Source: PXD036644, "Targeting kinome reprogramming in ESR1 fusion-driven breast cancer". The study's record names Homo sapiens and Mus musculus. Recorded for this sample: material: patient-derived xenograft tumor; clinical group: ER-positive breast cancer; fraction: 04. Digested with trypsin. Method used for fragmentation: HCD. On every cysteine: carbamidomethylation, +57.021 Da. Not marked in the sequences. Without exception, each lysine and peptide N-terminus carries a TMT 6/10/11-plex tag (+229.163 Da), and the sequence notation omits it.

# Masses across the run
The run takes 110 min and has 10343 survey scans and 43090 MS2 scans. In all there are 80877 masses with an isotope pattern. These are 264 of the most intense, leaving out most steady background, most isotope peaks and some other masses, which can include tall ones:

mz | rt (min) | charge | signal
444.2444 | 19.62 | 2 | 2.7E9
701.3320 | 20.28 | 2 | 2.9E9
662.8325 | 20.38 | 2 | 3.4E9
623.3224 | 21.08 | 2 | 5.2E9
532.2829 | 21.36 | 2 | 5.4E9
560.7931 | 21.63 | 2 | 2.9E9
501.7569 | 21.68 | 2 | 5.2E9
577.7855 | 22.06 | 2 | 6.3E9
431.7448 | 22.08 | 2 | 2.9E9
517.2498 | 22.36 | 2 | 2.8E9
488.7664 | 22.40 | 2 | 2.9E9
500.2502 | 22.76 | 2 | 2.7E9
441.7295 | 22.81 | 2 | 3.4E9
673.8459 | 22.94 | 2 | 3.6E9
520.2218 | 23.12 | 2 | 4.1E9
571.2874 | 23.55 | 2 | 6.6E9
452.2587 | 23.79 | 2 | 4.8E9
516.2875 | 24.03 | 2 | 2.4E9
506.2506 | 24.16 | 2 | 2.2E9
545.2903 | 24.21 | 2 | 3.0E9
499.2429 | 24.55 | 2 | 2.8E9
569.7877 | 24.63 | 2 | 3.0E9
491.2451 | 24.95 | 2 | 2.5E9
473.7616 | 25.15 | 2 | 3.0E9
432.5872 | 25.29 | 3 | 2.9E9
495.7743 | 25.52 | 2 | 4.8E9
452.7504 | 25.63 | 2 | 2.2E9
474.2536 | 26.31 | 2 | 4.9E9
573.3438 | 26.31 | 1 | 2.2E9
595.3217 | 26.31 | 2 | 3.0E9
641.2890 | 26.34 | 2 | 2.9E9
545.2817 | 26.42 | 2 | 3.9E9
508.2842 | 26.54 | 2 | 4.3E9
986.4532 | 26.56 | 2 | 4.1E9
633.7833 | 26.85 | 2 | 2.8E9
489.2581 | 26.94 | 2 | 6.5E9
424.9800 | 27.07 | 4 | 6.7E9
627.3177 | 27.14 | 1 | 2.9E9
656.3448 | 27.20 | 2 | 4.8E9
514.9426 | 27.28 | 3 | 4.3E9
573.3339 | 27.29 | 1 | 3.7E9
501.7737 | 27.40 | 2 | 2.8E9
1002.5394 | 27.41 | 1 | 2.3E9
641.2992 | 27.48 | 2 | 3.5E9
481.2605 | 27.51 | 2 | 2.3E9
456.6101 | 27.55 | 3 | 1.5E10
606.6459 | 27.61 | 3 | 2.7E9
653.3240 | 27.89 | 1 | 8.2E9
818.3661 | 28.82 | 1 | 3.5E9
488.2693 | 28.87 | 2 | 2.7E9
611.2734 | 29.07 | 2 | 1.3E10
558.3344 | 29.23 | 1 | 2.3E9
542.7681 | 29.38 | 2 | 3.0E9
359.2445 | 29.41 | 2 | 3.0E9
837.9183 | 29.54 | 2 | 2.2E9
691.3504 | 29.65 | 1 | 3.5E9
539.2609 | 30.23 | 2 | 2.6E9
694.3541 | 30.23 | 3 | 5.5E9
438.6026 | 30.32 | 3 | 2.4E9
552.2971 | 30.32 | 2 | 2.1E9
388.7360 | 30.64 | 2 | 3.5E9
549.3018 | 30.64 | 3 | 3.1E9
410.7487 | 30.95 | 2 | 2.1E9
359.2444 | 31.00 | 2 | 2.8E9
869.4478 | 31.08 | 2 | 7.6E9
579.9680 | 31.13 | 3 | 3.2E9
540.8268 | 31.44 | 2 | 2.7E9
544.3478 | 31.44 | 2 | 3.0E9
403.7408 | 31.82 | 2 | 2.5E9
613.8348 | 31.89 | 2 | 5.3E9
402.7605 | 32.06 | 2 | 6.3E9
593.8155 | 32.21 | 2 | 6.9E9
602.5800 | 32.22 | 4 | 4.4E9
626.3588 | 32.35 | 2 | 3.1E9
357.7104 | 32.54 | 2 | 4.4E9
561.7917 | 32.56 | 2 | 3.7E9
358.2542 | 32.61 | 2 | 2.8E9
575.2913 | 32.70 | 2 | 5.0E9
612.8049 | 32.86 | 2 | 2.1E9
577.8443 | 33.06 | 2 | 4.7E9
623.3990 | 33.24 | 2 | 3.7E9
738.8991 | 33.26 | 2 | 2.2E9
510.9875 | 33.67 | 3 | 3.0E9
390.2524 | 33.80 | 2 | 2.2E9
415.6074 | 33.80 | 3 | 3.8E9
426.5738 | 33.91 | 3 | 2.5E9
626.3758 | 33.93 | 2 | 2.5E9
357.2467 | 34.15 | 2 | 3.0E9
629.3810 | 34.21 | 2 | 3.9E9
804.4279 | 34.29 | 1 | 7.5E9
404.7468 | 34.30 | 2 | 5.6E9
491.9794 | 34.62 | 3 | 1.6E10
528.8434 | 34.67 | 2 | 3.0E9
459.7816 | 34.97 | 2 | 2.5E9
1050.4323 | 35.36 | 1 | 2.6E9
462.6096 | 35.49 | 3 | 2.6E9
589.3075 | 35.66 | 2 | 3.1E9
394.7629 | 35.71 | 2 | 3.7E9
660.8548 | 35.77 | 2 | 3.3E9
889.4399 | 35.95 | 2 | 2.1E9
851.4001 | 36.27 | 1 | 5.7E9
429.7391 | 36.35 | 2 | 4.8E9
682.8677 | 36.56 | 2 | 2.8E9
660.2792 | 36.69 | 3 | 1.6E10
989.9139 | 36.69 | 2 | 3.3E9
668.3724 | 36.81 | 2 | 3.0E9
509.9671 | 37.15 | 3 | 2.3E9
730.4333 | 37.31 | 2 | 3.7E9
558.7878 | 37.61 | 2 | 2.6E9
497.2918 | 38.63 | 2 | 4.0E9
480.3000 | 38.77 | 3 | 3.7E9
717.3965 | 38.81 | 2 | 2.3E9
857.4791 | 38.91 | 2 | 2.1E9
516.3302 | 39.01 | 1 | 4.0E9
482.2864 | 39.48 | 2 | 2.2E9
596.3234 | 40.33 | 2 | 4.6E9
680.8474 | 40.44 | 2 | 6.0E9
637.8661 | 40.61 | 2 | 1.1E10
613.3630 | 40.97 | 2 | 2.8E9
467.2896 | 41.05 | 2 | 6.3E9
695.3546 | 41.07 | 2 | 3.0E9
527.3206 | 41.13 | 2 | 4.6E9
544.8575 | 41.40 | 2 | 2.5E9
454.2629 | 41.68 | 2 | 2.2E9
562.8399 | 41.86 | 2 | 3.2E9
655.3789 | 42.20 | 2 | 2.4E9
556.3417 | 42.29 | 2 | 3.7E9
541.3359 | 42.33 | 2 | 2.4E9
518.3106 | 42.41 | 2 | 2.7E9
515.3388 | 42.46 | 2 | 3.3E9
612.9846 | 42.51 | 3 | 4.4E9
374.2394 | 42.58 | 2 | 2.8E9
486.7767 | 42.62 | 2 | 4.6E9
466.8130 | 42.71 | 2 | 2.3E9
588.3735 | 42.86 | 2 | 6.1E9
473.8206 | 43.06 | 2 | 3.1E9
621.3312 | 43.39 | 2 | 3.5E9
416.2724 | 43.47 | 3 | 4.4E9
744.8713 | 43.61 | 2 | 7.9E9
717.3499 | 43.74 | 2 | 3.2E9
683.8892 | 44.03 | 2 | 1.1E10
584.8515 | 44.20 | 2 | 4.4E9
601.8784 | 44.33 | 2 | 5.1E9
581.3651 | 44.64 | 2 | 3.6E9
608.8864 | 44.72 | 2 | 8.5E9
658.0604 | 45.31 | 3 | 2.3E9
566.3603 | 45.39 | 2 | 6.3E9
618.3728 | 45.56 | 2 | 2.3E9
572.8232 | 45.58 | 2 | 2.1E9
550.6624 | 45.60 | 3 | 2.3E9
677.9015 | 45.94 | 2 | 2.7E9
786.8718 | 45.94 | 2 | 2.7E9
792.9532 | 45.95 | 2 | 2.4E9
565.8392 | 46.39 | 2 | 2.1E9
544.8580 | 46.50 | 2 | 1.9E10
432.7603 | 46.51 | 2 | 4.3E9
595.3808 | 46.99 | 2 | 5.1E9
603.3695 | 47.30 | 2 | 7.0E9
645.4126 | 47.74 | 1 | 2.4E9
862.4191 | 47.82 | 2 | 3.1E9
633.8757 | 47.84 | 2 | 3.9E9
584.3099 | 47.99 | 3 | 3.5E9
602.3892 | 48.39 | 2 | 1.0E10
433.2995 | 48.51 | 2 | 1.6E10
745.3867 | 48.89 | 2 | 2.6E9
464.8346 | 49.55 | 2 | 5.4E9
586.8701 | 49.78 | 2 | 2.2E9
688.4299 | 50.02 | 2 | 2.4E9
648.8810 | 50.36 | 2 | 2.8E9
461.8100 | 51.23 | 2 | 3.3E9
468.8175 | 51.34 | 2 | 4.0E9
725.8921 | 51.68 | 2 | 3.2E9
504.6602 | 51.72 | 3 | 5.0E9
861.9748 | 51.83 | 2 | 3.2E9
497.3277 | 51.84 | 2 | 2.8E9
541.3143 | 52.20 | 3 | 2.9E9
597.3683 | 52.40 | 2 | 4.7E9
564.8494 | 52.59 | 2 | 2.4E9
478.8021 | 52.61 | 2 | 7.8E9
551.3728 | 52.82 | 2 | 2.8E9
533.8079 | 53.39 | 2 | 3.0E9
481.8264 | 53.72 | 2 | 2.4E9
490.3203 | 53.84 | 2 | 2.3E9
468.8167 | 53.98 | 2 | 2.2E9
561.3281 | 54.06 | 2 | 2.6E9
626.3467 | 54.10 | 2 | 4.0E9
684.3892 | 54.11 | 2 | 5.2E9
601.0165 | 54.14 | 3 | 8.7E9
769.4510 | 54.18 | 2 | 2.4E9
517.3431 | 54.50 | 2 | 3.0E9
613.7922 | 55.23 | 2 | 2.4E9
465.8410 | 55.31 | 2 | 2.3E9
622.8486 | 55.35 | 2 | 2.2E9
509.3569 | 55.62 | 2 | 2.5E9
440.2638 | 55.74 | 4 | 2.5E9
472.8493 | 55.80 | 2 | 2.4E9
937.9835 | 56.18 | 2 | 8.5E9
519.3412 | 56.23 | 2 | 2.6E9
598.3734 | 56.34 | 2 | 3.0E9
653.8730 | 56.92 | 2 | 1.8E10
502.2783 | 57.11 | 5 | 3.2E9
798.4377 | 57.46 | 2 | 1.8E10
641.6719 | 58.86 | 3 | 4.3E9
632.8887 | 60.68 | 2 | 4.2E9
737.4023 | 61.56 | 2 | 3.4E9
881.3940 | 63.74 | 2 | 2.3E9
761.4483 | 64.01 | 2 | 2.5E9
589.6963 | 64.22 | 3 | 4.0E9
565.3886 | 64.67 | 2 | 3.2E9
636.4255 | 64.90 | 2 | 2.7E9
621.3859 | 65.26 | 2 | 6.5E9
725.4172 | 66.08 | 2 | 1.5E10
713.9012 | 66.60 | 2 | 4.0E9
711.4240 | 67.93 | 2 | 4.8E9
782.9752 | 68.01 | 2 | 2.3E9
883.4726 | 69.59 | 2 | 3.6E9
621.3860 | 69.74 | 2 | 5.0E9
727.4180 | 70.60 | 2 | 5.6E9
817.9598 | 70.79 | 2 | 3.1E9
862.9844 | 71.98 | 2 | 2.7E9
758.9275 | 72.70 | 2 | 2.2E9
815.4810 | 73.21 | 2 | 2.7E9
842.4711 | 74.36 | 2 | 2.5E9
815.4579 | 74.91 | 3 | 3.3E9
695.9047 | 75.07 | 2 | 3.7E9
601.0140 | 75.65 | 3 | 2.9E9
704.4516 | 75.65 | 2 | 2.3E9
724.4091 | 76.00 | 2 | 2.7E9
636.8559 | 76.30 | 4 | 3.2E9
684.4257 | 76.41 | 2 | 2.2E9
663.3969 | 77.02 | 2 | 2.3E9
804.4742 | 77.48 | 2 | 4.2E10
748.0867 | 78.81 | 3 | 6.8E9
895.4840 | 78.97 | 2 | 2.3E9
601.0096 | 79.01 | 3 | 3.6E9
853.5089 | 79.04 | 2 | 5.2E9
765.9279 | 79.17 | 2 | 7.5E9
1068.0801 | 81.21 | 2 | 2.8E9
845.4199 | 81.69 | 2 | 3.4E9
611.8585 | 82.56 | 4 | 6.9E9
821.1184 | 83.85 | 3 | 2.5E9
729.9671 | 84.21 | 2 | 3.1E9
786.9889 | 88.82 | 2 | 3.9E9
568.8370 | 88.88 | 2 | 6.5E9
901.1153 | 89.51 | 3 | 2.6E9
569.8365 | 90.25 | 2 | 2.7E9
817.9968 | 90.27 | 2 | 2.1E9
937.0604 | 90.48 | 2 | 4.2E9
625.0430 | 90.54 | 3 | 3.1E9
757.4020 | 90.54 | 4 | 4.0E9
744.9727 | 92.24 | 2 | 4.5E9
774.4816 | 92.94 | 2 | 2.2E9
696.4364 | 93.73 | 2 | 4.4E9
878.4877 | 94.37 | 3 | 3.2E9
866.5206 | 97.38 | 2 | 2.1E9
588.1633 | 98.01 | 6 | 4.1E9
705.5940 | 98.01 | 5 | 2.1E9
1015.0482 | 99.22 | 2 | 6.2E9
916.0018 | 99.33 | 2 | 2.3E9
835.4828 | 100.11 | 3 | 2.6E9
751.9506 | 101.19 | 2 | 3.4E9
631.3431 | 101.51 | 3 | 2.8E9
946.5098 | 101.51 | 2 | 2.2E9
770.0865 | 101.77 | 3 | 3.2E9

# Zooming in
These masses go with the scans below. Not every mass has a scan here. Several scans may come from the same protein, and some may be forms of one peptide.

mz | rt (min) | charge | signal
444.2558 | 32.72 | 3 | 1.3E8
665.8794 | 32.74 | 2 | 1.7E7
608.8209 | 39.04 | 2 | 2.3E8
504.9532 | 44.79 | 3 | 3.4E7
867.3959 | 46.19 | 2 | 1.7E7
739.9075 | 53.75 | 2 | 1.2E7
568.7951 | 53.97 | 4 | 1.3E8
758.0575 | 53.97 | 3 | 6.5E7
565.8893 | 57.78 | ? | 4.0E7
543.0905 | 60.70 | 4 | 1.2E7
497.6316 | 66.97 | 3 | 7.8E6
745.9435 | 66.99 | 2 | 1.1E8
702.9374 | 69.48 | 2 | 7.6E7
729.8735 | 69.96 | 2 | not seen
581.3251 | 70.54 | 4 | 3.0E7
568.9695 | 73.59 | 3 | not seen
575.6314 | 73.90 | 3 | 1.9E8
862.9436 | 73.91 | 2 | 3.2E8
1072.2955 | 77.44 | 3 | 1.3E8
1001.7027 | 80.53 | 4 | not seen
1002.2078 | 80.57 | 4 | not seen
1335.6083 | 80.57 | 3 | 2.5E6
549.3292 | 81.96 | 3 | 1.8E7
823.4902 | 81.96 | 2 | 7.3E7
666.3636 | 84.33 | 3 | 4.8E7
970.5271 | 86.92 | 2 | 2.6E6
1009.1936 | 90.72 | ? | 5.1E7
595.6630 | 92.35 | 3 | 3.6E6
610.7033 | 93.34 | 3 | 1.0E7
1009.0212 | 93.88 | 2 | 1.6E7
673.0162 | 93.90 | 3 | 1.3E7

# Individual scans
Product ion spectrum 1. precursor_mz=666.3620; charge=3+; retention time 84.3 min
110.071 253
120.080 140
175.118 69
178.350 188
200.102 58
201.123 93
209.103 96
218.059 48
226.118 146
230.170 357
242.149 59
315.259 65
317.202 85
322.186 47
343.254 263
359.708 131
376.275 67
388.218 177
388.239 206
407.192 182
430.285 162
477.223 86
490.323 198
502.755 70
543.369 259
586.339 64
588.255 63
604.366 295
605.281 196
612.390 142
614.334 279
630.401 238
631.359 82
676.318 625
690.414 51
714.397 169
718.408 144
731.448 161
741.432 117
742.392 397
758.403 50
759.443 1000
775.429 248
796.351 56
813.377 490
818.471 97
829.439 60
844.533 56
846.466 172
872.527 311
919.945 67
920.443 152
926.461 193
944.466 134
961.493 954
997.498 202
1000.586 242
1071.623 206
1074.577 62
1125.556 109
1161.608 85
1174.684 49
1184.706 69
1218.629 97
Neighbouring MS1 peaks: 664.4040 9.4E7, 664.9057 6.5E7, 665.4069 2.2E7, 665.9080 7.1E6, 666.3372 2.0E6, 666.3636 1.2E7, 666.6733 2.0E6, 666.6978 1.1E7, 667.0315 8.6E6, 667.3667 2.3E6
Top hit: SLLSEIQALHAQMNGR (0.99)
Protein: A-kinase anchor protein 9 (AKAP9, Q99996, Homo sapiens)
Peak assignments:
110.071  immonium H
175.118  y1
200.102  int(QA)
201.123  int(LS)
209.103  int(HA)
230.170  cleaved tag
242.149  int(IQ)
317.202  b1
322.186  int(ALH)
407.192  y7++
430.285  b2
477.223  y4
543.369  b3
588.255  y5-NH3
605.281  y5
612.390  b4-H2O
630.401  b4
676.318  y6
731.448  a5
741.432  b5-H2O
759.443  b5
796.351  y7-NH3
813.377  y7
844.533  a6
872.527  b6
926.461  y8
997.498  y9
1000.586  b7
1071.623  b8
1125.556  y10
1184.706  b9

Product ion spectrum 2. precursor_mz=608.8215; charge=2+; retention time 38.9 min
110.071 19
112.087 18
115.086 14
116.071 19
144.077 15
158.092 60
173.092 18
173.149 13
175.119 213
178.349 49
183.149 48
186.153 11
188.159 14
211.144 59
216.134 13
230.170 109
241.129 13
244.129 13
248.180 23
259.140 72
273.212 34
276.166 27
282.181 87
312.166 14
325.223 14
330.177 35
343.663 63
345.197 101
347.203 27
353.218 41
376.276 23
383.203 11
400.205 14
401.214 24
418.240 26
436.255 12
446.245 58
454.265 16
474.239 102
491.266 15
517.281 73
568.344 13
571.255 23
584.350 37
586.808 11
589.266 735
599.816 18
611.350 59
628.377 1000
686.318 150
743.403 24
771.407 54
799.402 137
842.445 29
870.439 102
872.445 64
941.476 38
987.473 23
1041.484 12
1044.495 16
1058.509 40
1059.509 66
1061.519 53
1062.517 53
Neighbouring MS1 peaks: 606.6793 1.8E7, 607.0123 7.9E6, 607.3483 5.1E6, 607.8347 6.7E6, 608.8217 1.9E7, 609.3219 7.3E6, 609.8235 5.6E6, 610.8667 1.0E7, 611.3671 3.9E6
Top hit: DEDPLAATR (0.99)
Protein: tRNA methyltransferase 10 homolog C (TRMT10C, Q7L0Y3, Homo sapiens)
Peak assignments:
112.087  immonium R-NH3
158.092  y1-NH3
173.092  int(AT)
175.119  y1
183.149  int(PL-CO)
211.144  int(PL)
230.170  cleaved tag
244.129  int(AAT)
259.140  y2-NH3
276.166  y2
282.181  int(PLA)
330.177  y3-NH3
345.197  b1
347.203  y3
353.218  int(PLAA)
401.214  y4-NH3
418.240  y4
446.245  a2
454.265  int(PLAAT)
474.239  b2
571.255  b3-H2O
589.266  b3
599.816  p-H2O++
611.350  y6-NH3
628.377  y6
686.318  b4
743.403  y7
771.407  a5
799.402  b5
842.445  a6
870.439  b6
872.445  y8
941.476  b7

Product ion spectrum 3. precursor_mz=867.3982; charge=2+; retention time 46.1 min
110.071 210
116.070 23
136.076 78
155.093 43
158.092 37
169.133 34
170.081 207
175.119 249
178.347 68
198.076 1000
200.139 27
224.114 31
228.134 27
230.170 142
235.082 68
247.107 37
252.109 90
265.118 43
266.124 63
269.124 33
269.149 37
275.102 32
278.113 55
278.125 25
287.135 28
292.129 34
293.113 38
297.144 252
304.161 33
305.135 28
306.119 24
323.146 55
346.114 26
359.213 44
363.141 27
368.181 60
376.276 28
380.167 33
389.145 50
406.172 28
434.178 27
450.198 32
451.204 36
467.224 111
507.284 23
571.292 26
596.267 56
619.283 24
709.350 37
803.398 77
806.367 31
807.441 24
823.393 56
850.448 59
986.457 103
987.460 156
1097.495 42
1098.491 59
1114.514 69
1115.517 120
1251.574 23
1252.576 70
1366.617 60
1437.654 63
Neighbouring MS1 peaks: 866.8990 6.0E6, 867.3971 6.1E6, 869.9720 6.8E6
Top hit: no confident match

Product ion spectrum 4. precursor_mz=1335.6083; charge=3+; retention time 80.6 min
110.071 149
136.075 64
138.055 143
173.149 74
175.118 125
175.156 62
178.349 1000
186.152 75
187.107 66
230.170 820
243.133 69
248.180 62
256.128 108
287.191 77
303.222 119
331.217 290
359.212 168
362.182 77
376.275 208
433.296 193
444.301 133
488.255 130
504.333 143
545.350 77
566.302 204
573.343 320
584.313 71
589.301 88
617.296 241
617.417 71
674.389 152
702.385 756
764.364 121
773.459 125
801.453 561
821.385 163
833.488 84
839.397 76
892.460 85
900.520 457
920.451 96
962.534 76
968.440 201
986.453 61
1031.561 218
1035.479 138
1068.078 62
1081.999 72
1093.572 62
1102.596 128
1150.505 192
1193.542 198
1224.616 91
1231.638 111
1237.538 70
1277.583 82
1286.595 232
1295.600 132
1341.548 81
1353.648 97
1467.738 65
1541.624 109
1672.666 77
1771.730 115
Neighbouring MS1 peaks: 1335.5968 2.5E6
Top hit: EEEFGVDDSYSEQGAQDSPTHLEMMESELAGK as its M+1 isotope (0.98)
Protein: A-kinase anchor protein 9 (AKAP9, Q99996, Homo sapiens)
Peak assignments:
110.071  immonium H
136.075  immonium Y
230.170  cleaved tag
331.217  a1
359.212  b1
376.275  y1
433.296  y2
488.255  b2
504.333  y3
589.301  a3
617.296  b3
617.417  y4
764.364  b4
821.385  b5
833.488  y6
892.460  a6
920.451  b6
962.534  y7
1035.479  b7
1093.572  y8
1150.505  b8
1224.616  y9
1237.538  b9
1353.648  y10

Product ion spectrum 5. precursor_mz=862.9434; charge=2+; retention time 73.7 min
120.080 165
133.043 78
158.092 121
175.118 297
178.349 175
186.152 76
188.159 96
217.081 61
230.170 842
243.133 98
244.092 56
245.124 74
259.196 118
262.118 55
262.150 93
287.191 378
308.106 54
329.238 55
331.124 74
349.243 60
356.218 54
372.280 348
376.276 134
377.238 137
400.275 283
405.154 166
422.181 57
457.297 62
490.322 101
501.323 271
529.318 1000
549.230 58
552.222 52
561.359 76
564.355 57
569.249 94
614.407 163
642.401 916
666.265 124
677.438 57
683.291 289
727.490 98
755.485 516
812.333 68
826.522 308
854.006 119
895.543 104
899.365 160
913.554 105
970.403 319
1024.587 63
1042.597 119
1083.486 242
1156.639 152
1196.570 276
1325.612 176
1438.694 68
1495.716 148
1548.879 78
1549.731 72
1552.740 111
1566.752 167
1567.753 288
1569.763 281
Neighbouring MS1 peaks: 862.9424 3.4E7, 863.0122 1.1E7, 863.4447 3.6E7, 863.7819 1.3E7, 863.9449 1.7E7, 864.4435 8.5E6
Top hit: GLELIASENFCSR (0.99)
Protein: Serine hydroxymethyltransferase, mitochondrial (Shmt2, Q9CZN7, Mus musculus)
Peak assignments:
120.080  immonium F
133.043  immonium C(cam)
158.092  y1-NH3
175.118  y1
217.081  int(SE)
230.170  cleaved tag
243.133  int(LE)
244.092  int(EN)
245.124  y2-NH3
259.196  a1
262.118  int(NF)
262.150  y2
287.191  b1
308.106  int(FC)
331.124  int(SEN)
356.218  int(LEL)
372.280  a2
400.275  b2
405.154  y3-NH3
422.181  y3
501.323  a3
529.318  b3
552.222  y4-NH3
569.249  y4
614.407  a4
642.401  b4
666.265  y5-NH3
683.291  y5
727.490  a5
755.485  b5
812.333  y6
826.522  b6
895.543  b7-H2O
899.365  y7
913.554  b7
970.403  y8
1024.587  b8-H2O
1042.597  b8
1083.486  y9
1156.639  b9
1196.570  y10
1325.612  y11
1438.694  y12

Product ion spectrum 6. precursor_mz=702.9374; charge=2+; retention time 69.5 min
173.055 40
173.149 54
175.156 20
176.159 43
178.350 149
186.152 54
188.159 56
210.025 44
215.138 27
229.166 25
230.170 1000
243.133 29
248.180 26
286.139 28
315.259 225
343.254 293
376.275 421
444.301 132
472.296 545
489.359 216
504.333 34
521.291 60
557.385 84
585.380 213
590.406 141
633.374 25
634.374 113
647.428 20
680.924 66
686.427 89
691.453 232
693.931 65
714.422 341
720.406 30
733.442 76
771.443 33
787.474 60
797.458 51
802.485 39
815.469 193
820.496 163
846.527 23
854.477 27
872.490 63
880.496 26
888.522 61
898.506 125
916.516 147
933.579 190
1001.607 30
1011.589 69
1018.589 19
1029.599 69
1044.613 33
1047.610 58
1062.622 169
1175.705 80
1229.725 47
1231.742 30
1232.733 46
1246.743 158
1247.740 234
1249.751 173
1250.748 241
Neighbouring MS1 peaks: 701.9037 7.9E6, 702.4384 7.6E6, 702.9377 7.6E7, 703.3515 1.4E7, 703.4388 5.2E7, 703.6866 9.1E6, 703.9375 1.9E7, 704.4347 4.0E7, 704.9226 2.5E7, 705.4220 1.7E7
Top hit: LELETTLK (0.99)
Protein: A-kinase anchor protein 9 (AKAP9, Q99996, Homo sapiens)
Peak assignments:
215.138  int(TL)
230.170  cleaved tag
243.133  int(EL)
315.259  a1
343.254  b1
376.275  y1
444.301  a2
472.296  b2
489.359  y2
557.385  a3
585.380  b3
590.406  y3
686.427  a4
691.453  y4
693.931  p-H2O++
714.422  b4
787.474  a5
797.458  b5-H2O
802.485  y5-H2O
815.469  b5
820.496  y5
888.522  a6
898.506  b6-H2O
916.516  b6
933.579  y6
1001.607  a7
1011.589  b7-H2O
1029.599  b7
1044.613  y7-H2O
1062.622  y7

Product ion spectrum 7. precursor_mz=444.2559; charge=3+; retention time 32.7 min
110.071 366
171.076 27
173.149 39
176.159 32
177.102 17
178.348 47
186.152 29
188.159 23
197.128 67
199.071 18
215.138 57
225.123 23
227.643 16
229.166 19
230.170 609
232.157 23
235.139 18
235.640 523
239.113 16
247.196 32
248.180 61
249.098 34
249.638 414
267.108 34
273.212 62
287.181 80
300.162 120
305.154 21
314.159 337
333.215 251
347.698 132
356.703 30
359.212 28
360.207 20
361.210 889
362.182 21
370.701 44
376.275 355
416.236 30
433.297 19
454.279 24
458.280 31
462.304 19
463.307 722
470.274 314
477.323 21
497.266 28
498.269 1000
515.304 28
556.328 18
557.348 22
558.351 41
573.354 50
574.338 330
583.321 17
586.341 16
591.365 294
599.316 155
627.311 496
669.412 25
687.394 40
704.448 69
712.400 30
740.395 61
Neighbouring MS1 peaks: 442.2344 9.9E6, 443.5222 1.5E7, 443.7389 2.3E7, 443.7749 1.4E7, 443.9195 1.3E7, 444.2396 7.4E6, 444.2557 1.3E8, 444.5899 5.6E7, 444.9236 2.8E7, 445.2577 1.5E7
Top hit: MHELQSK (0.99)
Protein: A-kinase anchor protein 9 (AKAP9, Q99996, Homo sapiens)
Peak assignments:
110.071  immonium H
230.170  cleaved tag
232.157  y2++
239.113  int(HE-CO)
249.098  int(HE-H2O)
249.638  b2++
267.108  int(HE)
287.181  y3-H2O++
305.154  b3-H2O++
314.159  b3++
333.215  a1
361.210  b1
370.701  b4++
376.275  y1
463.307  y2
470.274  a2
498.269  b2
573.354  y3-H2O
574.338  y3-NH3
591.365  y3
599.316  a3
627.311  b3
704.448  y4
712.400  a4
740.395  b4

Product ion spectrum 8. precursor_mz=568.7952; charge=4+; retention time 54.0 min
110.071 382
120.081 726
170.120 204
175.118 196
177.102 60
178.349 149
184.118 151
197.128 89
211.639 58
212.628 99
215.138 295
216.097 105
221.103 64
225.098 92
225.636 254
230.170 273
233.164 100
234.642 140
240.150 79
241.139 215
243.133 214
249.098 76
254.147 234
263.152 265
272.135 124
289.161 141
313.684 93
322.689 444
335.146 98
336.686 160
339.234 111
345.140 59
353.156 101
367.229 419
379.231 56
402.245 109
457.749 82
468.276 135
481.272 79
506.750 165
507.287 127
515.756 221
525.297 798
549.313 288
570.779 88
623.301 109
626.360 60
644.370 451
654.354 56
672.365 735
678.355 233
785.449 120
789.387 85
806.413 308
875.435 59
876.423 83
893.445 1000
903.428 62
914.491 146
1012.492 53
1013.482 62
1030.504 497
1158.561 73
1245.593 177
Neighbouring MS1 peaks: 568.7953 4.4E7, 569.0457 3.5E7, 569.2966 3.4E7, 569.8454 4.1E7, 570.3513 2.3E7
Top hit: HTGFLEISQHSQEFINR (0.99)
Protein: tRNA methyltransferase 10 homolog C (TRMT10C, Q7L0Y3, Homo sapiens)
Peak assignments:
110.071  immonium H
120.081  immonium F
175.118  y1
184.118  b1++
215.138  int(LE-CO)
216.097  int(SQ)
225.098  int(HS)
225.636  b2-H2O++
230.170  cleaved tag
234.642  b2++
243.133  int(LE)
254.147  b3-H2O++
263.152  b3++
272.135  y2-NH3
289.161  y2
335.146  int(SQH-H2O)
336.686  b4++
339.234  a1
345.140  int(SQE)
353.156  int(SQH)
367.229  b1
402.245  y3
457.749  b6++
468.276  b2
506.750  y8-H2O++
507.287  b3-H2O
515.756  y8++
525.297  b3
549.313  y4
570.779  y9-H2O++
623.301  y10++
644.370  a4
654.354  b4-H2O
672.365  b4
678.355  y5
785.449  b5
789.387  y6-NH3
806.413  y6
875.435  y7-H2O
876.423  y7-NH3
893.445  y7
914.491  b6
1012.492  y8-H2O
1013.482  y8-NH3
1030.504  y8
1158.561  y9
1245.593  y10

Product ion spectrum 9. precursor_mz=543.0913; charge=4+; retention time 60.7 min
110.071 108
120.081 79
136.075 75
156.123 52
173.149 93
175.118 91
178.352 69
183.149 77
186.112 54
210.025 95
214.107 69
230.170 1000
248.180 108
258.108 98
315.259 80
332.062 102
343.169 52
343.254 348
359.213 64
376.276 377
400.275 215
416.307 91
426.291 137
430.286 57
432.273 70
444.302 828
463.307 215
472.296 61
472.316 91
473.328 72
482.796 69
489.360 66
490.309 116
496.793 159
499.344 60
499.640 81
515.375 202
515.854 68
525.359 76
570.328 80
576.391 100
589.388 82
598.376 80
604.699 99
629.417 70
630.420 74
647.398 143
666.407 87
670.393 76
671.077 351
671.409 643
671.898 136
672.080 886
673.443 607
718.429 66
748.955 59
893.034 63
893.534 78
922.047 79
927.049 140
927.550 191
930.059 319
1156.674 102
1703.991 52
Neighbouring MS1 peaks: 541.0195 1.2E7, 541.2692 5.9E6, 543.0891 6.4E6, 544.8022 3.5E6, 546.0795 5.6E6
Top hit: FKEEFKPLSK (0.99)
Protein: A-kinase anchor protein 9 (AKAP9, Q99996, Homo sapiens)
Peak assignments:
120.081  immonium F
230.170  cleaved tag
376.276  y1
432.273  b3++
463.307  y2
496.793  b4++
499.640  b6+++
515.854  y5++
570.328  b5++
576.391  y3
589.388  y6++
598.376  y9+++
673.443  y4
718.429  y8++
748.955  b6++

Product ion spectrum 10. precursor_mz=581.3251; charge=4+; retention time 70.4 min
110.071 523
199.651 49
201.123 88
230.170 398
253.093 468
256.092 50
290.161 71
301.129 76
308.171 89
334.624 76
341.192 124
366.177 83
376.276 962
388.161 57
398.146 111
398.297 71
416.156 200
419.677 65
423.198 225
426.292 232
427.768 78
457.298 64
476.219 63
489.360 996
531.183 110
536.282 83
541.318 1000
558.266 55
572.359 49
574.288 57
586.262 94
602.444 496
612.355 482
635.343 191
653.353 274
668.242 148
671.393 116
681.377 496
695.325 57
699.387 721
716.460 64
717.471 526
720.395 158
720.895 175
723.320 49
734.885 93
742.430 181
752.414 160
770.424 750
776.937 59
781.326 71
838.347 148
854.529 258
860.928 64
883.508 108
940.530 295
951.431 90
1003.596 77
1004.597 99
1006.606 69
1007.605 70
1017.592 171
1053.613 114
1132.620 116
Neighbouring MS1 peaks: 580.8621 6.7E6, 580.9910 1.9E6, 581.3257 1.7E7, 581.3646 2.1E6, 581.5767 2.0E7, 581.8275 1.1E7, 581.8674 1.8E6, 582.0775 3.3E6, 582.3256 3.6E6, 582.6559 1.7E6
Top hit: PVDASALGLHDYHDIIK (0.99)
Protein: Bromodomain-containing protein 2 (BRD2, P25440, Homo sapiens)
Peak assignments:
110.071  immonium H
230.170  cleaved tag
253.093  int(HD)
301.129  int(YH)
308.171  int(GLH)
366.177  int(LHD)
376.276  y1
398.297  a2
416.156  int(HDY)
423.198  int(GLHD)
426.292  b2
427.768  y5++
489.360  y2
531.183  int(DYHD)
541.318  b3
574.288  b14+++
602.444  y3
612.355  b4
635.343  y8++
653.353  b11++
671.393  a5
681.377  b5-H2O
699.387  b5
717.471  y4
720.395  y10++
720.895  y10++ isotope
734.885  b12++
742.430  a6
752.414  b6-H2O
770.424  b6
776.937  y11++
854.529  y5
860.928  b14++
883.508  b7
940.530  b8
1017.592  y6
1053.613  b9
1132.620  y7

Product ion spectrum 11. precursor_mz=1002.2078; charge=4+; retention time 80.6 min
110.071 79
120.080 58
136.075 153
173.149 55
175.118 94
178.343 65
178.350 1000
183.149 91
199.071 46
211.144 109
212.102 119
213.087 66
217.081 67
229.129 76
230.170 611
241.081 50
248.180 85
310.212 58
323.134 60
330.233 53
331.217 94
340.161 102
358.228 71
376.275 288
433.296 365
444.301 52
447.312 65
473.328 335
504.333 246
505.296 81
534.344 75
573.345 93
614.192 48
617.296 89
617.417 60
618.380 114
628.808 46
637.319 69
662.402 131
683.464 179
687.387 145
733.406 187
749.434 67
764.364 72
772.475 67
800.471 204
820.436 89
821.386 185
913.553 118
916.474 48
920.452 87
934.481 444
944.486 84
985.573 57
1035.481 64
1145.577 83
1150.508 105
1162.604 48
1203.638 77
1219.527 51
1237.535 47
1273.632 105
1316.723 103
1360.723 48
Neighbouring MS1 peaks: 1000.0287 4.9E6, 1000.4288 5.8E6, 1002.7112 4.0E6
Top hit: EEEFGVDDSYSEQGAQDSPTHLEMMESELAGK as its M+2 isotope (0.90)
Protein: A-kinase anchor protein 9 (AKAP9, Q99996, Homo sapiens)
Peak assignments:
110.071  immonium H
120.080  immonium F
136.075  immonium Y
230.170  cleaved tag
331.217  a1
376.275  y1
433.296  y2
504.333  y3
617.296  b3
617.417  y4
764.364  b4
821.386  b5
920.452  b6
1035.481  b7
1150.508  b8
1219.527  b9-H2O
1237.535  b9

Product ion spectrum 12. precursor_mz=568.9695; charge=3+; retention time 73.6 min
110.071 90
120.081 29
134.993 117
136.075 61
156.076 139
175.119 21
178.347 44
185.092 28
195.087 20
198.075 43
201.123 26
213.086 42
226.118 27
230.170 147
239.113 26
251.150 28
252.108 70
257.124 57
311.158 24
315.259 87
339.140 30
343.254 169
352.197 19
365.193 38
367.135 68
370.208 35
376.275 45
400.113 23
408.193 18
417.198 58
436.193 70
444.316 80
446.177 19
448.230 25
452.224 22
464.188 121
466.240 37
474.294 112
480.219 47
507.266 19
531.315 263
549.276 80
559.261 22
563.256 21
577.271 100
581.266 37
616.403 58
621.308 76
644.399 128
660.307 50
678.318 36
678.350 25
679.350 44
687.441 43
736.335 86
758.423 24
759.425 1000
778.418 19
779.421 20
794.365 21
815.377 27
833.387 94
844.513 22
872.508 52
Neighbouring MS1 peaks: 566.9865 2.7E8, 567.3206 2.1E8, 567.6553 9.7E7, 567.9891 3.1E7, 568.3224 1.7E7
Top hit: IMGLDLPDGGHLTH (0.99)
Protein: Serine hydroxymethyltransferase, mitochondrial (Shmt2, Q9CZN7, Mus musculus) (or a close relative)
Peak assignments:
110.071  immonium H
156.076  y1
185.092  int(PD-CO)
195.087  int(GH)
213.086  int(PD)
230.170  cleaved tag
239.113  y2-H2O
251.150  int(HL)
252.108  int(GGH)
257.124  y2
311.158  y6++
315.259  a1
343.254  b1
352.197  y3-H2O
365.193  int(GGHL)
367.135  int(DGGH)
370.208  y3
408.193  y8-H2O++
417.198  y8++
464.188  int(PDGGH)
474.294  b2
507.266  y4
531.315  b3
577.271  int(PDGGHL)
616.403  a4
621.308  y6
644.399  b4
736.335  y7
759.425  b5
815.377  y8-H2O
833.387  y8
844.513  a6
872.508  b6

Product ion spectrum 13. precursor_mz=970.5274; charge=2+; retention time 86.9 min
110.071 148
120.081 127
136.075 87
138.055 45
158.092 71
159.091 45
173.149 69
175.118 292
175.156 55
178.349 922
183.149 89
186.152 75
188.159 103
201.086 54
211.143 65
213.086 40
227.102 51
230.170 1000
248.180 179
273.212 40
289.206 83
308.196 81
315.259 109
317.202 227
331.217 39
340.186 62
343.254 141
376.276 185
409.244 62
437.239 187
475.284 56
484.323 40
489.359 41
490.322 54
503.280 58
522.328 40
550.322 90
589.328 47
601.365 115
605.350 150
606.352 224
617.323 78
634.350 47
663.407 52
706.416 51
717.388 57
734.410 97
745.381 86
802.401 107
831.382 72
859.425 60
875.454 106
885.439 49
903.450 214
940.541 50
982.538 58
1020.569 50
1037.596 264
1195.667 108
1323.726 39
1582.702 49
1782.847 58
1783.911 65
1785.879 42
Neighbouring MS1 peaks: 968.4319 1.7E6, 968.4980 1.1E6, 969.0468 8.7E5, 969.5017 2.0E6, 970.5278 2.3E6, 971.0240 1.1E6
Top hit: SWNQGTPPLELLAER (0.99)
Protein: [F-actin]-monooxygenase MICAL2 (MICAL2, O94851, Homo sapiens)
Peak assignments:
158.092  y1-NH3
159.091  immonium W
175.118  y1
230.170  cleaved tag
289.206  a1
308.196  int(PPL)
317.202  b1
340.186  int(PLE)
409.244  int(TPPL)
437.239  int(PPLE)
475.284  a2
503.280  b2
550.322  int(PPLEL)
589.328  a3
601.365  y5
617.323  b3
663.407  int(PPLELL)
717.388  a4
745.381  b4
802.401  b5
875.454  a6
885.439  b6-H2O
903.450  b6
940.541  y8
1020.569  y9-NH3
1037.596  y9
1195.667  y11
1323.726  y12

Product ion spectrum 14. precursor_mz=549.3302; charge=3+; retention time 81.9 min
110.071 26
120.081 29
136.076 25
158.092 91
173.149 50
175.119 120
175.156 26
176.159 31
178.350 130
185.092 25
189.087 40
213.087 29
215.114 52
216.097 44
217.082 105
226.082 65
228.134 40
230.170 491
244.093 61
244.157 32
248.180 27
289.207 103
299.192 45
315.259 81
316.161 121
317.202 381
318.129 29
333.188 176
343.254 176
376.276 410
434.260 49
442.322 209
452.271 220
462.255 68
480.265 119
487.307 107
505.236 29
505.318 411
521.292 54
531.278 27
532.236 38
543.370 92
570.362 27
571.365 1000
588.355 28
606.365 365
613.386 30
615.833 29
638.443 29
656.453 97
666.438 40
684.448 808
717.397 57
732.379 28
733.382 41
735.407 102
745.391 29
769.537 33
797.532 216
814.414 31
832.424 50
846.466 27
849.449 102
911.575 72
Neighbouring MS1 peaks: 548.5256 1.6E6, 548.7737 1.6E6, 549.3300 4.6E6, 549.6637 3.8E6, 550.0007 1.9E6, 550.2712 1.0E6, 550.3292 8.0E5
Top hit: IVELLNETEK (0.99)
Protein: A-kinase anchor protein 9 (AKAP9, Q99996, Homo sapiens)
Peak assignments:
216.097  int(NE-CO)
226.082  int(NE-H2O)
228.134  int(LN)
230.170  cleaved tag
244.093  int(NE)
244.157  y2-H2O++
315.259  a1
343.254  b1
376.276  y1
442.322  b2
487.307  y2-H2O
505.318  y2
543.370  a3
571.365  b3
588.355  y3-H2O
606.365  y3
656.453  a4
666.438  b4-H2O
684.448  b4
717.397  y4-H2O
735.407  y4
769.537  a5
797.532  b5
832.424  y5-NH3
849.449  y5
911.575  b6

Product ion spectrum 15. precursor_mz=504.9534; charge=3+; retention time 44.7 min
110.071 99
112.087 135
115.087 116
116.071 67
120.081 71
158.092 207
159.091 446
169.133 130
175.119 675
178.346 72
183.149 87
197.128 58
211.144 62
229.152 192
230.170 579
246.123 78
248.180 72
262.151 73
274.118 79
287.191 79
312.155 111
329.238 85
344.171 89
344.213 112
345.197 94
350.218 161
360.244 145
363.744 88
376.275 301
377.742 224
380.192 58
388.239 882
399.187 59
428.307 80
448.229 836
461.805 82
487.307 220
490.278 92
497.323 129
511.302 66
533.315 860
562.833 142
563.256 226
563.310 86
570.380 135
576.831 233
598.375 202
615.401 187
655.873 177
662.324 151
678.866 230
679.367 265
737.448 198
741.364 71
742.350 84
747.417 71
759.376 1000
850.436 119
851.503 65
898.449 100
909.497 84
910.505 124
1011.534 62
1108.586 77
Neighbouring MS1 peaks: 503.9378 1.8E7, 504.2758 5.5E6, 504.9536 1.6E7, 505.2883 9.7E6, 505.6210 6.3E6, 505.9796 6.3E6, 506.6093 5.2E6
Top hit: GTPLRPVDSWR (0.99)
Protein: [F-actin]-monooxygenase MICAL2 (MICAL2, O94851, Homo sapiens)
Peak assignments:
112.087  immonium R-NH3
158.092  y1-NH3
159.091  immonium W
169.133  int(PV-CO)
175.119  y1
183.149  int(PL-CO)
197.128  int(PV)
211.144  int(PL)
230.170  cleaved tag
246.123  int(SW-CO)
274.118  int(SW)
287.191  b1
312.155  int(PVD)
344.171  y2-NH3
360.244  a2
377.742  b5++
380.192  y6++
388.239  b2
399.187  int(PVDS)
448.229  y3
533.315  b8++
563.256  y4
563.310  y9++
570.380  a4
576.831  b9++
598.375  b4
662.324  y5
737.448  b5-NH3
741.364  y6-H2O
742.350  y6-NH3
759.376  y6
898.449  y7-NH3
1011.534  y8-NH3
1108.586  y9-NH3

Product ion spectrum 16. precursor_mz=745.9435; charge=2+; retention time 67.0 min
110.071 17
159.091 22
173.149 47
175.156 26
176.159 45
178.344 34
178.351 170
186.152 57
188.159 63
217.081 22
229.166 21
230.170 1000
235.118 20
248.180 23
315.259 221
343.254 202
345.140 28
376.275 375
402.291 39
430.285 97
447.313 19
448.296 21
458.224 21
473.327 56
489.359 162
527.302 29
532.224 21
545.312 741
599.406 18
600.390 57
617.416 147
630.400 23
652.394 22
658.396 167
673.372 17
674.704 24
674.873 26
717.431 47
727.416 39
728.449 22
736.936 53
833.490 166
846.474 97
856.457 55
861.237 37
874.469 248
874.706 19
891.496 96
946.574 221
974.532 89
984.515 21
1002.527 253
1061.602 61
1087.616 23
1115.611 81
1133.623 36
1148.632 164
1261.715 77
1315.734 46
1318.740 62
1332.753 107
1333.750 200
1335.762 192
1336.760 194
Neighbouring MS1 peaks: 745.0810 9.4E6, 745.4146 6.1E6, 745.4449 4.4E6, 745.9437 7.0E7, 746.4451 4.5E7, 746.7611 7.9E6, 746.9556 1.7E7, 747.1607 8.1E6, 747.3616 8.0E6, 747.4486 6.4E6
Top hit: LSDLSEQLK (0.99)
Protein: A-kinase anchor protein 9 (AKAP9, Q99996, Homo sapiens)
Peak assignments:
217.081  int(SE)
230.170  cleaved tag
315.259  a1
343.254  b1
345.140  int(SEQ)
376.275  y1
402.291  a2
430.285  b2
458.224  int(LSEQ)
489.359  y2
527.302  b3-H2O
545.312  b3
599.406  y3-H2O
600.390  y3-NH3
617.416  y3
630.400  a4
658.396  b4
727.416  b5-H2O
728.449  y4-H2O
736.936  p-H2O++
833.490  y5
846.474  a6
856.457  b6-H2O
874.469  b6
946.574  y6
974.532  a7
984.515  b7-H2O
1002.527  b7
1061.602  y7
1087.616  a8
1115.611  b8
1148.632  y8

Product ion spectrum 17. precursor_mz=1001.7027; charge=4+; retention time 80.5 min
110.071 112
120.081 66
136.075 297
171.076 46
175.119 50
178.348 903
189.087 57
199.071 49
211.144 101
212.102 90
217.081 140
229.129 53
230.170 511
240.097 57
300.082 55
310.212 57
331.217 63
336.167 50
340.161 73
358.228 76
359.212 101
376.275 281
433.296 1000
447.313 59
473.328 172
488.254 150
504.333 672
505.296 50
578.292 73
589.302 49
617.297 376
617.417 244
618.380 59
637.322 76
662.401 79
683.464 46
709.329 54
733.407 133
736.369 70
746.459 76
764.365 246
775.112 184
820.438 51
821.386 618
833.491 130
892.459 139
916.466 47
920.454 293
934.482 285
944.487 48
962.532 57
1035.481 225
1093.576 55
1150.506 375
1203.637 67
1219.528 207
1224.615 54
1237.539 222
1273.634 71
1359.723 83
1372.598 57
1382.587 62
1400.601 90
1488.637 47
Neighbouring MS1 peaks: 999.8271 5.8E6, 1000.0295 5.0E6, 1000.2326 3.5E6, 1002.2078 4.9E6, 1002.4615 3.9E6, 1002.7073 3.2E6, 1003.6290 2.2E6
Top hit: EEEFGVDDSYSEQGAQDSPTHLEMMESELAGK (0.99)
Protein: A-kinase anchor protein 9 (AKAP9, Q99996, Homo sapiens)
Peak assignments:
110.071  immonium H
120.081  immonium F
136.075  immonium Y
189.087  int(SE-CO)
199.071  int(SE-H2O)
217.081  int(SE)
230.170  cleaved tag
331.217  a1
336.167  int(PTH)
359.212  b1
376.275  y1
433.296  y2
488.254  b2
504.333  y3
578.292  int(PTHLE)
589.302  a3
617.297  b3
617.417  y4
709.329  int(PTHLEM)
736.369  a4
746.459  y5
764.365  b4
821.386  b5
833.491  y6
892.459  a6
920.454  b6
962.532  y7
1035.481  b7
1093.576  y8
1150.506  b8
1219.528  b9-H2O
1224.615  y9
1237.539  b9
1372.598  a10
1382.587  b10-H2O
1400.601  b10

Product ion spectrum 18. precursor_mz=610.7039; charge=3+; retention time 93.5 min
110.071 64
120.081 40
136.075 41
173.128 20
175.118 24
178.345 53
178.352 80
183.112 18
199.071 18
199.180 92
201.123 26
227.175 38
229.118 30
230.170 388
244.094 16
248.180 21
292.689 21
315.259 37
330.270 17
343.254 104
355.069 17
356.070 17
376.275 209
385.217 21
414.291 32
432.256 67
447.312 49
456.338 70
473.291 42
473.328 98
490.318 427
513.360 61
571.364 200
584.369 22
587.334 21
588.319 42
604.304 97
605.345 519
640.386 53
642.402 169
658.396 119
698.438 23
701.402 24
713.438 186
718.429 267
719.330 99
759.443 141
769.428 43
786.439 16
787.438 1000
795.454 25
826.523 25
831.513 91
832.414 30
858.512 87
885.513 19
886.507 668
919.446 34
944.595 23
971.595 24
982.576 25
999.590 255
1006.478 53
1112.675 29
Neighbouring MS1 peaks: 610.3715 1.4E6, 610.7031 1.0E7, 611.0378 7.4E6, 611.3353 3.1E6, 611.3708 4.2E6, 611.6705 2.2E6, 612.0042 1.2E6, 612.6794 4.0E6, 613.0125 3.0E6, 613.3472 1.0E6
Top hit: ILDSEVLLIDNK (0.99)
Protein: DNA ligase 3 (LIG3, P49916, Homo sapiens)
Peak assignments:
199.180  int(LL-CO)
201.123  int(LD-CO)
227.175  int(LL)
229.118  int(LD)
230.170  cleaved tag
315.259  a1
343.254  b1
376.275  y1
456.338  b2
473.291  y2-NH3
490.318  y2
571.364  b3
587.334  y3-H2O
588.319  y3-NH3
605.345  y3
640.386  b4-H2O
658.396  b4
701.402  y4-NH3
718.429  y4
759.443  a5
769.428  b5-H2O
787.438  b5
831.513  y5
858.512  a6
886.507  b6
944.595  y6
971.595  a7
999.590  b7
1112.675  b8

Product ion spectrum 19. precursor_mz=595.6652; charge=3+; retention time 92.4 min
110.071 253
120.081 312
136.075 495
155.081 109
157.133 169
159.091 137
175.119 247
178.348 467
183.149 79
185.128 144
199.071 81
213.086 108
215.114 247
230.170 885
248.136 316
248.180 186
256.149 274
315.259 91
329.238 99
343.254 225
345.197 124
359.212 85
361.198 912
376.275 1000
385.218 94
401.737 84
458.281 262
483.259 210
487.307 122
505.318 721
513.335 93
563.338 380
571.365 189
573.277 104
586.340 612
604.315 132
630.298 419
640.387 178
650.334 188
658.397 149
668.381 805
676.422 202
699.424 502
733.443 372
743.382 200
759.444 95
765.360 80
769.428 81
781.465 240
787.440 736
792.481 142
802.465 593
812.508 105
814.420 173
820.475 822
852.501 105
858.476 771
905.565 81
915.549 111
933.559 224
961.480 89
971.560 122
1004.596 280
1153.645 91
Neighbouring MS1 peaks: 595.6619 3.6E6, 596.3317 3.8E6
Top hit: VELSEALALGPDWR (0.90)
Protein: U8 snoRNA-decapping enzyme (Nudt16, Q6P3D0, Mus musculus)
Peak assignments:
159.091  immonium W
175.119  y1
230.170  cleaved tag
329.238  b1
361.198  y2
458.281  b2
571.365  b3
573.277  y4
630.298  y5
640.387  b4-H2O
658.397  b4
743.382  y6
759.444  a5
769.428  b5-H2O
787.440  b5
814.420  y7
858.476  b6
971.560  b7

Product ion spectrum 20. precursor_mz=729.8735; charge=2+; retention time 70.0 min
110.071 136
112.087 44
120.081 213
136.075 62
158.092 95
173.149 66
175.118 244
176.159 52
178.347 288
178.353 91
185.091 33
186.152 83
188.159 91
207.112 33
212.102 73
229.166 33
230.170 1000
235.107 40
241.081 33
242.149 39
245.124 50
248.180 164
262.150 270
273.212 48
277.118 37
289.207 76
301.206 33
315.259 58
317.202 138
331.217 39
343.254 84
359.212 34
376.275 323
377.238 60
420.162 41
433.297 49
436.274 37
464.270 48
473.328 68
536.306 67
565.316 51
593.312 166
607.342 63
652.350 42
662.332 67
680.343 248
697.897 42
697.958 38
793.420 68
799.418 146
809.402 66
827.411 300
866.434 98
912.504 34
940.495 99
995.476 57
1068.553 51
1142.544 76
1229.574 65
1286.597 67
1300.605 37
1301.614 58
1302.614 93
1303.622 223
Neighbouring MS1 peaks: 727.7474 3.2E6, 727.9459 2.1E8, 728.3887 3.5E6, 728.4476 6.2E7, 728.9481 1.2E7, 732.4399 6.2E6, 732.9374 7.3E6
Top hit: SFESFLQESR (0.99)
Protein: [F-actin]-monooxygenase MICAL2 (MICAL2, O94851, Homo sapiens)
Peak assignments:
112.087  immonium R-NH3
120.081  immonium F
158.092  y1-NH3
175.118  y1
230.170  cleaved tag
245.124  y2-NH3
262.150  y2
289.207  a1
317.202  b1
436.274  a2
464.270  b2
565.316  a3
593.312  b3
652.350  a4
662.332  b4-H2O
680.343  b4
799.418  a5
809.402  b5-H2O
827.411  b5
866.434  y7
912.504  a6
940.495  b6
995.476  y8
1068.553  b7
1142.544  y9

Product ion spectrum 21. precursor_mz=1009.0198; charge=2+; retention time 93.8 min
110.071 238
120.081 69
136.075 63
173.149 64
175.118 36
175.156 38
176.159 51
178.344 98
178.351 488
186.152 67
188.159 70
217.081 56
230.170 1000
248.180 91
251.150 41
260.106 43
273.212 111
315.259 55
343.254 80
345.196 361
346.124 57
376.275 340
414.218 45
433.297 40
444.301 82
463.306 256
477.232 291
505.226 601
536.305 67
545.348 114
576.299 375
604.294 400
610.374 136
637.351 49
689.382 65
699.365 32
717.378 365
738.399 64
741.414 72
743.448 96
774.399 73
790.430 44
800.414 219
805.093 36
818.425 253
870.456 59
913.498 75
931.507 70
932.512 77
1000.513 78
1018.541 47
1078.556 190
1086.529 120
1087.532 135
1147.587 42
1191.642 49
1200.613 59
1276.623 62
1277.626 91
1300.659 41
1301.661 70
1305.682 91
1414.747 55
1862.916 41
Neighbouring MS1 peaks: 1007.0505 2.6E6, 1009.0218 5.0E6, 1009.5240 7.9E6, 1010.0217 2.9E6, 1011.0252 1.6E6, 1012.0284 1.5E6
Top hit: DCVLTISEEMFSK (0.99)
Protein: A-kinase anchor protein 9 (AKAP9, Q99996, Homo sapiens)
Peak assignments:
120.081  immonium F
217.081  int(SE)
230.170  cleaved tag
260.106  int(CV)
345.196  b1
346.124  int(SEE)
376.275  y1
463.306  y2
477.232  a2
505.226  b2
576.299  a3
604.294  b3
610.374  y3
689.382  a4
699.365  b4-H2O
717.378  b4
741.414  y4
790.430  a5
800.414  b5-H2O
818.425  b5
870.456  y5
913.498  b6-H2O
931.507  b6
932.512  b6 isotope
1000.513  p-NH3++
1018.541  b7
1086.529  y7
1087.532  y7 isotope
1147.587  b8
1276.623  b9
1277.626  b9 isotope
1300.659  y9

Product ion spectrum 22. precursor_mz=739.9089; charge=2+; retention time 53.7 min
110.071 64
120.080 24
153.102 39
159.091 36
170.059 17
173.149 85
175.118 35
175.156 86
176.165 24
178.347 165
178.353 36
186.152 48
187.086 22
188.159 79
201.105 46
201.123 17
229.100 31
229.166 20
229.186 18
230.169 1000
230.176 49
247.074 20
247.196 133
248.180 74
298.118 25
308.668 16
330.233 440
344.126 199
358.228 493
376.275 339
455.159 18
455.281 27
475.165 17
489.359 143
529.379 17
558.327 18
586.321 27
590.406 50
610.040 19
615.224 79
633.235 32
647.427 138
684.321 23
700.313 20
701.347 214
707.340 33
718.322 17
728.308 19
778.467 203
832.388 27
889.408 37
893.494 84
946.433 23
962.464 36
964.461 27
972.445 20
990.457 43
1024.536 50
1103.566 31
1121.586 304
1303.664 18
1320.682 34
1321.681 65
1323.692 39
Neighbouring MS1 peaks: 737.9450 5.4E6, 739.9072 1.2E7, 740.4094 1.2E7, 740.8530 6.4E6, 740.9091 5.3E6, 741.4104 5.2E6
Top hit: QPMDMGTIK (0.99)
Protein: Bromodomain-containing protein 2 (BRD2, P25440, Homo sapiens)
Peak assignments:
201.105  int(PM-CO)
229.100  int(PM)
230.169  cleaved tag
247.074  int(MD)
330.233  a1
344.126  int(PMD)
358.228  b1
376.275  y1
455.281  b2
475.165  int(PMDM)
489.359  y2
558.327  a3
586.321  b3
590.406  y3
633.235  int(PMDMGT)
647.427  y4
684.321  b4-NH3
701.347  b4
778.467  y5
832.388  b5
889.408  b6
893.494  y6
962.464  a7
972.445  b7-H2O
990.457  b7
1024.536  y7
1121.586  y8

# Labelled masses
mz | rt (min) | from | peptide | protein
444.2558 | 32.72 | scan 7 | MHELQSK | AKAP9
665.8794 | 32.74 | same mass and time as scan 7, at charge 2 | MHELQSK | AKAP9
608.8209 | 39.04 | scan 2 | DEDPLAATR | TRMT10C
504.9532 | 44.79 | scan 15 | GTPLRPVDSWR | MICAL2
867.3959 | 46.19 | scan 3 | unknown | -
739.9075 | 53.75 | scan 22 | QPMDMGTIK | BRD2
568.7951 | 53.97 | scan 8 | HTGFLEISQHSQEFINR | TRMT10C
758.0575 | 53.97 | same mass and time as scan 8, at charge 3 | HTGFLEISQHSQEFINR | TRMT10C
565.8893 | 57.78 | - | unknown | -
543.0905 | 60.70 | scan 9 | FKEEFKPLSK | AKAP9
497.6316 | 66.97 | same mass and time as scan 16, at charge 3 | LSDLSEQLK | AKAP9
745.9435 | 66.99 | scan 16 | LSDLSEQLK | AKAP9
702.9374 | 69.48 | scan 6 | LELETTLK | AKAP9
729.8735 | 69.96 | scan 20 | SFESFLQESR | MICAL2
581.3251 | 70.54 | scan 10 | PVDASALGLHDYHDIIK | BRD2
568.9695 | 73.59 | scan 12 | IMGLDLPDGGHLTH | Shmt2 (or a close relative)
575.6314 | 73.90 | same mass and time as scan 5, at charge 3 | GLELIASENFCSR | Shmt2
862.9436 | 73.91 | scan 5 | GLELIASENFCSR | Shmt2
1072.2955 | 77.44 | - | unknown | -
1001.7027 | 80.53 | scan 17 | EEEFGVDDSYSEQGAQDSPTHLEMMESELAGK | AKAP9
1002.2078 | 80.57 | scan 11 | EEEFGVDDSYSEQGAQDSPTHLEMMESELAGK as its M+2 isotope | AKAP9
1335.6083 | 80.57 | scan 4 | EEEFGVDDSYSEQGAQDSPTHLEMMESELAGK as its M+1 isotope | AKAP9
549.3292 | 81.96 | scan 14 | IVELLNETEK | AKAP9
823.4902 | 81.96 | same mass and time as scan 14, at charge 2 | IVELLNETEK | AKAP9
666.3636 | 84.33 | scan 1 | SLLSEIQALHAQMNGR | AKAP9
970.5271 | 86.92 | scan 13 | SWNQGTPPLELLAER | MICAL2
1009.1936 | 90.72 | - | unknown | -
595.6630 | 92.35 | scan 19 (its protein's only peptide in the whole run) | VELSEALALGPDWR | Nudt16 (rests on one peptide)
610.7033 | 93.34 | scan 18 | ILDSEVLLIDNK | LIG3
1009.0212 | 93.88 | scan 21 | DCVLTISEEMFSK | AKAP9
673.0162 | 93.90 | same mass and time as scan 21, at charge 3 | DCVLTISEEMFSK | AKAP9

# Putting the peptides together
- Scans 1, 4, 6, 7, 9, 11, 14, 16, 17 and 21: 8 peptides of A-kinase anchor protein 9 (AKAP9, Q99996, Homo sapiens). These scans cover residues 136-167, 959-967, 1510-1519, 1543-1555, 3089-3104, 3173-3180, 3359-3368 and 3405-3411 of its 3907 residues.
- Scans 2 and 8: 2 peptides of tRNA methyltransferase 10 homolog C (TRMT10C, Q7L0Y3, Homo sapiens). These scans cover residues 87-95 and 381-397 of its 403 residues.
- Scans 5 and 12: 2 peptides of Serine hydroxymethyltransferase, mitochondrial (Shmt2, Q9CZN7, Mus musculus). These scans cover residues 70-82 and 161-174 of its 504 residues. 1 of the peptides could also come from a close relative.
- Scans 10 and 22: 2 peptides of Bromodomain-containing protein 2 (BRD2, P25440, Homo sapiens). These scans cover residues 119-127 and 375-391 of its 801 residues.
- Scans 13, 15 and 20: 3 peptides of [F-actin]-monooxygenase MICAL2 (MICAL2, O94851, Homo sapiens). These scans cover residues 427-441, 623-633 and 1668-1677 of its 1957 residues.